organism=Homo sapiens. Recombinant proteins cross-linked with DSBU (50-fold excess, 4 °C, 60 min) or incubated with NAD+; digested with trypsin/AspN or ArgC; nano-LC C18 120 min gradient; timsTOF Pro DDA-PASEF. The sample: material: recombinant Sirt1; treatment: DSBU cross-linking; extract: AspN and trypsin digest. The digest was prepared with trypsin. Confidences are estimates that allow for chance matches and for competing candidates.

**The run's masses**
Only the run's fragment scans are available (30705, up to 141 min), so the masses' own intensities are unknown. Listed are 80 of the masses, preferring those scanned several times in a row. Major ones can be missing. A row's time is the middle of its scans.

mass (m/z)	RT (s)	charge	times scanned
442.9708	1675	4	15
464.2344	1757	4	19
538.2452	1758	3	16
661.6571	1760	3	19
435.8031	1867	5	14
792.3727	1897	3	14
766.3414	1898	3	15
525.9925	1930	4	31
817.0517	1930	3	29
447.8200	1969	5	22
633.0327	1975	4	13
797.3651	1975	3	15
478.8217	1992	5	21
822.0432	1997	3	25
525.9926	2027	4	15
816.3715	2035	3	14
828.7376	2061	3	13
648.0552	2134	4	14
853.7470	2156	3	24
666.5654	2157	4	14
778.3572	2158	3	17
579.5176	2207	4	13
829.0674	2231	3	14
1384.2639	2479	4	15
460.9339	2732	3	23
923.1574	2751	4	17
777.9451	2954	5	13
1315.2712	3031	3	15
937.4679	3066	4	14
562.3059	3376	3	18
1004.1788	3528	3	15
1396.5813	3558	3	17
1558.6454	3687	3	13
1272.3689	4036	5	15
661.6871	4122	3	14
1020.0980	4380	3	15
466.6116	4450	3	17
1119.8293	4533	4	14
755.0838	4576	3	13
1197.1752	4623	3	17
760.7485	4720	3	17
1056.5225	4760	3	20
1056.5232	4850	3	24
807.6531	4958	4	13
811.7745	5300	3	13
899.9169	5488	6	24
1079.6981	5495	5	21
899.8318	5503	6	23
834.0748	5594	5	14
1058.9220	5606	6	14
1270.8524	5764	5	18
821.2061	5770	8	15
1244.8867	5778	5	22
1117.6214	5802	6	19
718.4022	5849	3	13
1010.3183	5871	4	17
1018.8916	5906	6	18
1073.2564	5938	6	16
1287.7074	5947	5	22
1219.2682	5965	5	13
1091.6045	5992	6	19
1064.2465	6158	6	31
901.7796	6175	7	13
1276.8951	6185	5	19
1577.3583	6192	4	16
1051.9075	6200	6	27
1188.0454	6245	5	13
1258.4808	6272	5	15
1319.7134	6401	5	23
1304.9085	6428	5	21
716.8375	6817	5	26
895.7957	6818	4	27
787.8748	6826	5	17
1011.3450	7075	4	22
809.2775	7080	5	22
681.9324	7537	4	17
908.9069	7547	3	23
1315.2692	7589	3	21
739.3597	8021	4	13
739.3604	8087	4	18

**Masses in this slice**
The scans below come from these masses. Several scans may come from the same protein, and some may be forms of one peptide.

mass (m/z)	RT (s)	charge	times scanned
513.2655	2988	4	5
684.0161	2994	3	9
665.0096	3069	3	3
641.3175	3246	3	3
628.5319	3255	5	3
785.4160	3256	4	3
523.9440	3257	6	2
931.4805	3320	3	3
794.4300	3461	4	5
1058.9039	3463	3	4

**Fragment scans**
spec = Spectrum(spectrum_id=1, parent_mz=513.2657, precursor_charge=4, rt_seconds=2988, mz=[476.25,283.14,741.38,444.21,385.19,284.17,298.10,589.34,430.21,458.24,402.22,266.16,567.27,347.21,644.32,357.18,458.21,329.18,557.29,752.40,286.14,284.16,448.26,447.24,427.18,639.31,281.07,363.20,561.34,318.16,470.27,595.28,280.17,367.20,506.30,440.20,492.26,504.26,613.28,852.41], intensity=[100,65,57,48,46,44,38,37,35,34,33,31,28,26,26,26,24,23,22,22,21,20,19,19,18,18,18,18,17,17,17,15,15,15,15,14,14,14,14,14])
Peptide: FAKEIYPGQFQPSLC[Carbamidomethyl]HK (very high, 99%)
Protein: NAD-dependent protein deacetylase sirtuin-1 (SIRT1, Q96EB6)
Peaks accounted for: 476.25 = b4, 283.14 = int. PGQ, 741.38 = y6, 444.21 = y3, 284.17 = y2, 298.10 = int. C[Carbamidomethyl]H, 589.34 = b5, 430.21 = int. PGQF, 458.24 = b4-H2O, 266.16 = y2-H2O, 347.21 = b3, 644.32 = y5, 458.21 = int. PSLC[Carbamidomethyl], 329.18 = int. AKE, 557.29 = y4, 752.40 = b6, 448.26 = a4, 427.18 = y3-NH3, 561.34 = a5, 852.41 = y14++

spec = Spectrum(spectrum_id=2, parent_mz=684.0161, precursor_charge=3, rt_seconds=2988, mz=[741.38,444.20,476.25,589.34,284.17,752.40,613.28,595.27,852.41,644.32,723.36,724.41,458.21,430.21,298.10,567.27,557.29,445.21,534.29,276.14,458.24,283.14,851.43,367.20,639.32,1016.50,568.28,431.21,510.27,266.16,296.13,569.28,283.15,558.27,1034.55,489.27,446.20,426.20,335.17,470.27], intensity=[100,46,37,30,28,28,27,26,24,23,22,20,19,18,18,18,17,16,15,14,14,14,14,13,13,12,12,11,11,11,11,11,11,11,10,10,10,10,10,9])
The same neutral mass as scan 1, at another charge and at about the same time. The peaks in common include that scan's b5, b6, y2, y3, y4, y5, y6 and y14++.
Peptide: FAKEIYPGQFQPSLC[Carbamidomethyl]HK (very high, 99%)
Protein: NAD-dependent protein deacetylase sirtuin-1 (SIRT1, Q96EB6)
Peaks accounted for: 741.38 = y6, 444.20 = y3, 476.25 = b4, 589.34 = b5, 284.17 = y2, 752.40 = b6, 595.27 = int. PSLC[Carbamidomethyl]H, 852.41 = y14++, 644.32 = y5, 723.36 = y6-H2O, 724.41 = a6, 458.21 = int. PSLC[Carbamidomethyl], 430.21 = int. PGQF, 298.10 = int. C[Carbamidomethyl]H, 557.29 = y4, 534.29 = int. KEIY, 276.14 = int. QF, 458.24 = b4-H2O, 283.14 = int. PGQ, 851.43 = y7-H2O, 1016.50 = y8, 266.16 = y2-H2O, 558.27 = int. PGQFQ, 1034.55 = b9, 446.20 = int. YPGQ

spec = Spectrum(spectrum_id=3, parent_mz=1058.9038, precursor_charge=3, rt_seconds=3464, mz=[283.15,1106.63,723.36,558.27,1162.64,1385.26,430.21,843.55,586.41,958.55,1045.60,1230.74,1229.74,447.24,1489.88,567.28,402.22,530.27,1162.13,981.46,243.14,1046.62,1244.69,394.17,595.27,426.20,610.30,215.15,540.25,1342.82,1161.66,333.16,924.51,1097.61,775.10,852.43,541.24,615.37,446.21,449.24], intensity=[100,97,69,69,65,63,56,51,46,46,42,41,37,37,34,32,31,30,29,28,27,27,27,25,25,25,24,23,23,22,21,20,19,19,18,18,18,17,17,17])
Peptide: EIYPGQFQPSLC[Carbamidomethyl]HKFIALSDKEGKLLR (high, 90%)
Protein: NAD-dependent protein deacetylase sirtuin-1 (SIRT1, Q96EB6)
Peaks accounted for: 1106.63 = y19++, 723.36 = int. PSLC[Carbamidomethyl]HK, 558.27 = int. PGQFQ, 1162.64 = y20-NH3++ iso1, 1385.26 = y24++, 430.21 = int. PGQF, 843.55 = y7, 586.41 = y5, 1045.60 = y9, 1230.74 = y11 iso1, 1229.74 = y11, 1489.88 = y13, 1162.13 = y20-NH3++, 243.14 = b2, 595.27 = int. PSLC[Carbamidomethyl]H, 1342.82 = y12, 1161.66 = y20-H2O++, 333.16 = int. GQF, 1097.61 = y19-H2O++, 615.37 = y11++, 446.21 = int. YPGQ

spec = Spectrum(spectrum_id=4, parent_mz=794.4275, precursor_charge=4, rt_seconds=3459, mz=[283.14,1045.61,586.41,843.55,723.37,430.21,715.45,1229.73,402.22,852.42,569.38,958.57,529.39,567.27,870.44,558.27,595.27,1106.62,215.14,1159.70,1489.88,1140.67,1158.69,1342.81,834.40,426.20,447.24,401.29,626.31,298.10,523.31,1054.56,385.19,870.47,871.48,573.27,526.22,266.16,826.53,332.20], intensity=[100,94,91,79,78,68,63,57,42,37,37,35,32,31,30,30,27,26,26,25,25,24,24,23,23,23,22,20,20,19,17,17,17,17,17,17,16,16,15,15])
The same neutral mass as scan 3, at another charge and at about the same time. Recurring here: that scan's y5, y7, y9, y11, y12, y13 and y19++.
Peptide: EIYPGQFQPSLC[Carbamidomethyl]HKFIALSDKEGKLLR (high, 90%)
Protein: NAD-dependent protein deacetylase sirtuin-1 (SIRT1, Q96EB6)
Peaks accounted for: 283.14 = int. PGQ, 1045.61 = y9, 586.41 = y5, 843.55 = y7, 723.37 = int. PSLC[Carbamidomethyl]HK, 430.21 = int. PGQF, 715.45 = y6, 1229.73 = y11, 569.38 = y5-NH3, 958.57 = y8, 529.39 = y4, 558.27 = int. PGQFQ, 595.27 = int. PSLC[Carbamidomethyl]H, 1106.62 = y19++, 215.14 = a2, 1159.70 = y10 iso1, 1489.88 = y13, 1140.67 = y10-H2O, 1158.69 = y10, 1342.81 = y12, 834.40 = b14-H2O++, 426.20 = int. C[Carbamidomethyl]HK, 401.29 = y3, 298.10 = int. C[Carbamidomethyl]H, 523.31 = y9++, 573.27 = int. C[Carbamidomethyl]HKF, 266.16 = int. HK, 826.53 = y7-NH3, 332.20 = int. FIA

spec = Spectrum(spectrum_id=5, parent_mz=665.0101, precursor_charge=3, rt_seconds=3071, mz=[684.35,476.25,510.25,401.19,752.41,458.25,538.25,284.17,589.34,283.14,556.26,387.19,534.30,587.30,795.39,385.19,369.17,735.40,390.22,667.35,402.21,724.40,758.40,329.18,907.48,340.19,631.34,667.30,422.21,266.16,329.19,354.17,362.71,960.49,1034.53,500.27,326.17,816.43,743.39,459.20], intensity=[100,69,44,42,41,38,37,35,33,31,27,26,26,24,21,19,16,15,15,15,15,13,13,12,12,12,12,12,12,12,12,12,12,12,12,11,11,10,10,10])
Against scan 2, this peptide measures about 57.02 Da lighter. Recurring here: scan 2's b4, b5, b6, b9 and y2. Moved by the same mass: that scan's y3 to 387.19, y4 to 500.27, y5 to 587.30, y6 to 684.35.
Peptide: FAKEIYPGQFQPSLCHK (very high, 99%)
Protein: NAD-dependent protein deacetylase sirtuin-1 (SIRT1, Q96EB6)
Peaks accounted for: 684.35 = y6, 476.25 = b4, 752.41 = b6, 458.25 = b4-H2O, 538.25 = int. PSLCH, 284.17 = y2, 589.34 = b5, 283.14 = int. PGQ, 387.19 = y3, 534.30 = int. KEIY, 587.30 = y5, 795.39 = y7-NH3, 369.17 = y3-H2O, 724.40 = a6, 266.16 = y2-H2O, 1034.53 = b9, 500.27 = y4

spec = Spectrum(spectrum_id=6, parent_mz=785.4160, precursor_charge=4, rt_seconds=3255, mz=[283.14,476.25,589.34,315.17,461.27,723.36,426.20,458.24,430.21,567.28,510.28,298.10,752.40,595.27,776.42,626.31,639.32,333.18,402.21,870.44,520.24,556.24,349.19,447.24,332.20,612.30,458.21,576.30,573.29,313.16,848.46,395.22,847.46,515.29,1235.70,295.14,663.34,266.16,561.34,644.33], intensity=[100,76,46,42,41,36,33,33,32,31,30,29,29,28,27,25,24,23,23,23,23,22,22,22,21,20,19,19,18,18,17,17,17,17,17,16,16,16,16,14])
Against scan 1, this peptide measures about 1088.60 Da heavier. Shared peaks include that scan's b4, b5 and b6.
Peptide: FAKEIYPGQFQPSLC[Carbamidomethyl]HKFIALSDKEGK (high, 90%)
Protein: NAD-dependent protein deacetylase sirtuin-1 (SIRT1, Q96EB6)
Peaks accounted for: 283.14 = int. PGQ, 476.25 = b4, 589.34 = b5, 315.17 = y3-H2O, 461.27 = y4, 723.36 = int. PSLC[Carbamidomethyl]HK, 426.20 = int. C[Carbamidomethyl]HK, 458.24 = b4-H2O, 430.21 = int. PGQF, 752.40 = b6, 595.27 = int. PSLC[Carbamidomethyl]H, 776.42 = y7, 333.18 = y3, 332.20 = int. FIA, 458.21 = int. PSLC[Carbamidomethyl], 576.30 = y5, 848.46 = y8 iso1, 847.46 = y8, 1235.70 = y11, 663.34 = y6, 561.34 = a5

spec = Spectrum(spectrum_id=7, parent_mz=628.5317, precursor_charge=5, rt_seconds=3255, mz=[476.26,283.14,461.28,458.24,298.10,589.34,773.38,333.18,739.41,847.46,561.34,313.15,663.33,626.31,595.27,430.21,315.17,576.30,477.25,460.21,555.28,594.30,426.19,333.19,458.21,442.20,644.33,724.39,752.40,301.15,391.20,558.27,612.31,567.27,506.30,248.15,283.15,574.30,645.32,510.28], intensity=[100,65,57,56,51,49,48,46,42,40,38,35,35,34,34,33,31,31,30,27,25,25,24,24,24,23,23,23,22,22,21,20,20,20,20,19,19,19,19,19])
Same neutral mass as scan 6, at another charge and at about the same time. The peaks in common include scan 6's b4, b5, b6, y3, y4, y5, y6 and y8.
Peptide: FAKEIYPGQFQPSLC[Carbamidomethyl]HKFIALSDKEGK (high, 90%)
Protein: NAD-dependent protein deacetylase sirtuin-1 (SIRT1, Q96EB6)
Peaks accounted for: 476.26 = b4, 283.14 = int. PGQ, 461.28 = y4, 458.24 = b4-H2O, 589.34 = b5, 333.18 = y3, 847.46 = y8, 561.34 = a5, 313.15 = int. QPS, 663.33 = y6, 430.21 = int. PGQF, 315.17 = y3-H2O, 576.30 = y5, 460.21 = int. SDKE, 426.19 = int. C[Carbamidomethyl]HK, 752.40 = b6, 558.27 = int. PGQFQ, 283.15 = y8+++, 645.32 = y6-H2O

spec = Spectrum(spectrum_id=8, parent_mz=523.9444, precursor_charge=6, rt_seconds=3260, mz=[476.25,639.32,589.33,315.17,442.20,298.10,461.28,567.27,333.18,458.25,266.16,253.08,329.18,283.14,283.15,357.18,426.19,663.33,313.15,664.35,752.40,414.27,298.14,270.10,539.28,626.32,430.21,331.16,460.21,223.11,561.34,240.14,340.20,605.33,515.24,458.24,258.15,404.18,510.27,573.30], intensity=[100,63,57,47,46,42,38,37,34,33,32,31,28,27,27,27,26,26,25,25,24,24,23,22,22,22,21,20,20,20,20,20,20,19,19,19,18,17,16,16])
Same neutral mass as scan 7, in a different charge state and at about the same time. The peaks in common include that scan's b4, b5, b6, y3, y4 and y6.
Peptide: FAKEIYPGQFQPSLC[Carbamidomethyl]HKFIALSDKEGK (low, 60%)
Protein: NAD-dependent protein deacetylase sirtuin-1 (SIRT1, Q96EB6), if the peptide is right
Peaks accounted for: 476.25 = b4, 589.33 = b5, 315.17 = y3-H2O, 461.28 = y4, 333.18 = y3, 329.18 = int. AKE, 283.14 = int. PGQ, 426.19 = int. C[Carbamidomethyl]HK, 663.33 = y6, 313.15 = int. QPS, 752.40 = b6, 539.28 = int. LC[Carbamidomethyl]HK, 430.21 = int. PGQF, 331.16 = int. SDK, 561.34 = a5, 458.24 = b4-H2O

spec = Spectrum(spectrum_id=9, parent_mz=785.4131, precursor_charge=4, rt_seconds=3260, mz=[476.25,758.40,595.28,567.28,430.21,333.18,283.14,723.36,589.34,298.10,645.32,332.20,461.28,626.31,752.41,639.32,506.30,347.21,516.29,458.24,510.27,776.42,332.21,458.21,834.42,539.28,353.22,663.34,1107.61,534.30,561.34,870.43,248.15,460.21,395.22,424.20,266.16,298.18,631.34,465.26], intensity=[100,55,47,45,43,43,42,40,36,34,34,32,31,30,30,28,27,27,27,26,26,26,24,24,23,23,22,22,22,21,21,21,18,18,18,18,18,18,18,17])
The same neutral mass as scan 7, in a different charge state and at about the same time. Shared peaks include that scan's b4, b5, b6, y3, y4 and y6.
Peptide: FAKEIYPGQFQPSLC[Carbamidomethyl]HKFIALSDKEGK (high, 90%)
Protein: NAD-dependent protein deacetylase sirtuin-1 (SIRT1, Q96EB6)
Peaks accounted for: 476.25 = b4, 758.40 = y7-H2O, 430.21 = int. PGQF, 333.18 = y3, 283.14 = int. PGQ, 723.36 = int. PSLC[Carbamidomethyl]HK, 589.34 = b5, 645.32 = y6-H2O, 332.20 = int. FIA, 461.28 = y4, 752.41 = b6, 347.21 = b3, 458.24 = b4-H2O, 776.42 = y7, 458.21 = int. PSLC[Carbamidomethyl], 539.28 = int. LC[Carbamidomethyl]HK, 663.34 = y6, 1107.61 = y10, 534.30 = int. KEIY, 561.34 = a5, 460.21 = int. SDKE, 298.18 = int. PSL

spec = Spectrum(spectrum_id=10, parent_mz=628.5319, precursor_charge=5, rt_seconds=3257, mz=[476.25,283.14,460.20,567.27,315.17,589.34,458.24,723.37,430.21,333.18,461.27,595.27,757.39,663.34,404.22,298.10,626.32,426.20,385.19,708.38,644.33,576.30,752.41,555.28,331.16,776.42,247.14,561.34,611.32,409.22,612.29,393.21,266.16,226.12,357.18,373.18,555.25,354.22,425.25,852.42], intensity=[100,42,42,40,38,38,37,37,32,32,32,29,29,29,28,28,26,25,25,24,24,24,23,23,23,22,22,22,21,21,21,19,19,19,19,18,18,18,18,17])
Same neutral mass as scan 9, in a different charge state and at about the same time. Shared peaks include scan 9's b4, b5, b6, y3, y4, y6 and y7.
Peptide: FAKEIYPGQFQPSLC[Carbamidomethyl]HKFIALSDKEGK (high, 90%)
Protein: NAD-dependent protein deacetylase sirtuin-1 (SIRT1, Q96EB6)
Peaks accounted for: 476.25 = b4, 283.14 = int. PGQ, 315.17 = y3-H2O, 589.34 = b5, 458.24 = b4-H2O, 723.37 = int. PSLC[Carbamidomethyl]HK, 430.21 = int. PGQF, 333.18 = y3, 461.27 = y4, 595.27 = int. PSLC[Carbamidomethyl]H, 663.34 = y6, 426.20 = int. C[Carbamidomethyl]HK, 576.30 = y5, 752.41 = b6, 331.16 = int. SDK, 776.42 = y7, 561.34 = a5

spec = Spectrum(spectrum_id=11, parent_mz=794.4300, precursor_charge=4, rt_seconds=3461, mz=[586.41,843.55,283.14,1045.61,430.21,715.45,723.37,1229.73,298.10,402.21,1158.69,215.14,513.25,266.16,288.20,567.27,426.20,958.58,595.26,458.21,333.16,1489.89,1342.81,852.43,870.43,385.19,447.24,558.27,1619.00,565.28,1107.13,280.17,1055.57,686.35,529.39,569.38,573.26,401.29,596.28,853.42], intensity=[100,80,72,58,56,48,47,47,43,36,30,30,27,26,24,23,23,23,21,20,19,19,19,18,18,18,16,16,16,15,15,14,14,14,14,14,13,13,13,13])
Same neutral mass as scan 3, at another charge and at about the same time. Recurring here: that scan's y5, y7, y9, y11, y12 and y13.
Peptide: EIYPGQFQPSLC[Carbamidomethyl]HKFIALSDKEGKLLR (high, 90%)
Protein: NAD-dependent protein deacetylase sirtuin-1 (SIRT1, Q96EB6)
Peaks accounted for: 586.41 = y5, 843.55 = y7, 283.14 = int. PGQ, 1045.61 = y9, 430.21 = int. PGQF, 715.45 = y6, 723.37 = int. PSLC[Carbamidomethyl]HK, 1229.73 = y11, 1158.69 = y10, 215.14 = a2, 266.16 = int. HK, 426.20 = int. C[Carbamidomethyl]HK, 958.58 = y8, 458.21 = int. PSLC[Carbamidomethyl], 333.16 = int. GQF, 1489.89 = y13, 1342.81 = y12, 558.27 = int. PGQFQ, 529.39 = y4, 569.38 = y5-NH3, 573.26 = int. C[Carbamidomethyl]HKF, 401.29 = y3

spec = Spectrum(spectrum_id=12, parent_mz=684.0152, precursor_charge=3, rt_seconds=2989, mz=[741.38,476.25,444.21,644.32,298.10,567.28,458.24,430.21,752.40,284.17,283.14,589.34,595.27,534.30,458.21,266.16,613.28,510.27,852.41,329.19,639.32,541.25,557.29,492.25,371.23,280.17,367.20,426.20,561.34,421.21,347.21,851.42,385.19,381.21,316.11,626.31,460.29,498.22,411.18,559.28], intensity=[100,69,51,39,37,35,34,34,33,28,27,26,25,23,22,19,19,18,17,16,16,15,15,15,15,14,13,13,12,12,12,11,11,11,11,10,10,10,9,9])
The same precursor as scan 2 and at about the same time. Recurring here: that scan's b4, b5, b6, y2, y3, y4, y5 and y6.
Peptide: FAKEIYPGQFQPSLC[Carbamidomethyl]HK (very high, 99%)
Protein: NAD-dependent protein deacetylase sirtuin-1 (SIRT1, Q96EB6)
Peaks accounted for: 741.38 = y6, 476.25 = b4, 444.21 = y3, 644.32 = y5, 298.10 = int. C[Carbamidomethyl]H, 458.24 = b4-H2O, 430.21 = int. PGQF, 752.40 = b6, 284.17 = y2, 283.14 = int. PGQ, 589.34 = b5, 595.27 = int. PSLC[Carbamidomethyl]H, 534.30 = int. KEIY, 458.21 = int. PSLC[Carbamidomethyl], 266.16 = y2-H2O, 329.19 = int. AKE, 557.29 = y4, 371.23 = int. KEI, 426.20 = y3-H2O, 561.34 = a5, 347.21 = b3, 851.42 = y7-H2O, 626.31 = y5-H2O, 498.22 = int. SLC[Carbamidomethyl]H, 411.18 = int. LC[Carbamidomethyl]H

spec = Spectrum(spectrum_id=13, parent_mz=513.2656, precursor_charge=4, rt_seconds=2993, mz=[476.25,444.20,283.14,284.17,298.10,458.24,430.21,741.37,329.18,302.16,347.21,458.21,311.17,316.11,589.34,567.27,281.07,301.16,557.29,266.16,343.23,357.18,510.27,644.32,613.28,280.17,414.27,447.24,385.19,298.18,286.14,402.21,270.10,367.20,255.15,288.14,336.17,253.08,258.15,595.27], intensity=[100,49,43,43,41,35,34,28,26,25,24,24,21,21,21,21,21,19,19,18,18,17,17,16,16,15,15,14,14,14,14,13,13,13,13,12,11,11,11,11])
Same precursor as scan 1 and at about the same time. Shared peaks include that scan's b3, b4, b5, y2, y3, y4, y5 and y6.
Peptide: FAKEIYPGQFQPSLC[Carbamidomethyl]HK (very high, 99%)
Protein: NAD-dependent protein deacetylase sirtuin-1 (SIRT1, Q96EB6)
Peaks accounted for: 476.25 = b4, 444.20 = y3, 283.14 = int. PGQ, 284.17 = y2, 458.24 = b4-H2O, 430.21 = int. PGQF, 741.37 = y6, 329.18 = int. AKE, 347.21 = b3, 458.21 = int. PSLC[Carbamidomethyl], 311.17 = int. AKE-H2O, 589.34 = b5, 557.29 = y4, 266.16 = y2-H2O, 644.32 = y5, 280.17 = int. PSL-H2O, 298.18 = int. PSL, 595.27 = int. PSLC[Carbamidomethyl]H

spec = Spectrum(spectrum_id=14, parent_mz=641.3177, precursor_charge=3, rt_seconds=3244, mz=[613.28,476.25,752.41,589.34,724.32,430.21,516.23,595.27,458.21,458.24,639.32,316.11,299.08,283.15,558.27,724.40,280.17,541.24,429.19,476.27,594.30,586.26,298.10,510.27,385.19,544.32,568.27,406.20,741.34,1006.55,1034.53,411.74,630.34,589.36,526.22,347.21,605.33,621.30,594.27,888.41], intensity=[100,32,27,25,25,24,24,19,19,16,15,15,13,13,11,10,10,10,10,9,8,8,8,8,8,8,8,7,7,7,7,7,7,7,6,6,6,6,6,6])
Against scan 5, this peptide measures about 71.08 Da lighter. Shared peaks include that scan's b4, b5, b6 and b9. Moved by the same mass: scan 5's y3 to 316.11 (y2 here), y4 to 429.19 (y3 here), y5 to 516.23 (y4 here), y6 to 613.28 (y5 here).
Peptide: FAKEIYPGQFQPSLC[Carbamidomethyl]H (very high, 99%)
Protein: NAD-dependent protein deacetylase sirtuin-1 (SIRT1, Q96EB6)
Peaks accounted for: 613.28 = y5, 476.25 = b4, 752.41 = b6, 589.34 = b5, 724.32 = y6-NH3, 430.21 = int. PGQF, 516.23 = y4, 595.27 = y5-H2O, 458.21 = int. PSLC[Carbamidomethyl], 458.24 = b4-H2O, 316.11 = y2, 558.27 = int. PGQFQ, 724.40 = a6, 429.19 = y3, 406.20 = int. EIY, 741.34 = y6, 1034.53 = b9, 347.21 = b3, 888.41 = y7

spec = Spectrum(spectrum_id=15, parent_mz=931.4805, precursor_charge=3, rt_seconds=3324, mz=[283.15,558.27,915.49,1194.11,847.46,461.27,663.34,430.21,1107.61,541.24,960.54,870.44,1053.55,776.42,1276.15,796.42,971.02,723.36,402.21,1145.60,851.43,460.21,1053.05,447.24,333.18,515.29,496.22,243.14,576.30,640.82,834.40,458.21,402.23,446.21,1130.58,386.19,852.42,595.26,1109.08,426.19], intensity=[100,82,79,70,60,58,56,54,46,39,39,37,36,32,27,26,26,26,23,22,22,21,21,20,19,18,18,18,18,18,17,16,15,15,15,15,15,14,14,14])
Compared with scan 7, this peptide measures about 346.20 Da lighter. Shared peaks include that scan's y3, y4, y5, y6 and y8.
Peptide: EIYPGQFQPSLC[Carbamidomethyl]HKFIALSDKEGK (very high, 99%)
Protein: NAD-dependent protein deacetylase sirtuin-1 (SIRT1, Q96EB6)
Peaks accounted for: 558.27 = int. PGQFQ, 915.49 = y16++, 1194.11 = y21++, 847.46 = y8, 461.27 = y4, 663.34 = y6, 430.21 = int. PGQF, 1107.61 = y10, 960.54 = y9, 1053.55 = y18++ iso1, 776.42 = y7, 796.42 = y21+++, 723.36 = int. PSLC[Carbamidomethyl]HK, 1145.60 = y20++, 1053.05 = y18++, 333.18 = y3, 576.30 = y5, 834.40 = b14-H2O++, 458.21 = int. PSLC[Carbamidomethyl], 446.21 = int. YPGQ, 1109.08 = b19++, 426.19 = int. C[Carbamidomethyl]HK

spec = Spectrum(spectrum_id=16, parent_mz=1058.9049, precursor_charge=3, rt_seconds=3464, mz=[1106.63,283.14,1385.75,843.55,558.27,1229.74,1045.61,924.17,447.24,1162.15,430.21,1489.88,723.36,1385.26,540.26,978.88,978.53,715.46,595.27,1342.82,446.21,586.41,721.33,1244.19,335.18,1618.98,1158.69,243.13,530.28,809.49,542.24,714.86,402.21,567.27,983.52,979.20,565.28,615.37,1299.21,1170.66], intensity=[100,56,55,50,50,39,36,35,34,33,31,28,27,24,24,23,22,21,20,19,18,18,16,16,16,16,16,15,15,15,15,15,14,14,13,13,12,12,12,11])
The same neutral mass as scan 11, at another charge and at about the same time. Shared peaks include scan 11's y5, y6, y7, y9, y10, y11, y12 and y13.
Peptide: EIYPGQFQPSLC[Carbamidomethyl]HKFIALSDKEGKLLR (very high, 99%)
Protein: NAD-dependent protein deacetylase sirtuin-1 (SIRT1, Q96EB6)
Peaks accounted for: 1106.63 = y19++, 283.14 = int. PGQ, 1385.75 = y24++ iso1, 843.55 = y7, 558.27 = int. PGQFQ, 1229.74 = y11, 1045.61 = y9, 1162.15 = y20-NH3++, 430.21 = int. PGQF, 1489.88 = y13, 723.36 = int. PSLC[Carbamidomethyl]HK, 1385.26 = y24++, 715.46 = y6, 595.27 = int. PSLC[Carbamidomethyl]H, 1342.82 = y12, 446.21 = int. YPGQ, 586.41 = y5, 1244.19 = y21++, 1158.69 = y10, 243.13 = b2, 809.49 = y14++, 615.37 = y11++, 1299.21 = y22-H2O++, 1170.66 = y20++

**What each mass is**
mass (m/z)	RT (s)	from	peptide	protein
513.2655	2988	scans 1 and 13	FAKEIYPGQFQPSLC[Carbamidomethyl]HK	SIRT1
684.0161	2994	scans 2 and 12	FAKEIYPGQFQPSLC[Carbamidomethyl]HK	SIRT1
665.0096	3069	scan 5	FAKEIYPGQFQPSLCHK	SIRT1
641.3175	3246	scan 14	FAKEIYPGQFQPSLC[Carbamidomethyl]H	SIRT1
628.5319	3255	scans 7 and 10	FAKEIYPGQFQPSLC[Carbamidomethyl]HKFIALSDKEGK	SIRT1
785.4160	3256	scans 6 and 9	FAKEIYPGQFQPSLC[Carbamidomethyl]HKFIALSDKEGK	SIRT1
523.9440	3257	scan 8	FAKEIYPGQFQPSLC[Carbamidomethyl]HKFIALSDKEGK (uncertain)	SIRT1, if the peptide is right
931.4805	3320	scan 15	EIYPGQFQPSLC[Carbamidomethyl]HKFIALSDKEGK	SIRT1
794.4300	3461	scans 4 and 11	EIYPGQFQPSLC[Carbamidomethyl]HKFIALSDKEGKLLR	SIRT1
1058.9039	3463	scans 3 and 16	EIYPGQFQPSLC[Carbamidomethyl]HKFIALSDKEGKLLR	SIRT1

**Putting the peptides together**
- Scans 1, 2, 3, 4, 5, 6, 7, 9, 10, 11, 12, 13, 14, 15 and 16: 5 peptides of NAD-dependent protein deacetylase sirtuin-1 (SIRT1, Q96EB6). These scans cover residues 312-341 of its 747 residues. Scan 8 may belong here too.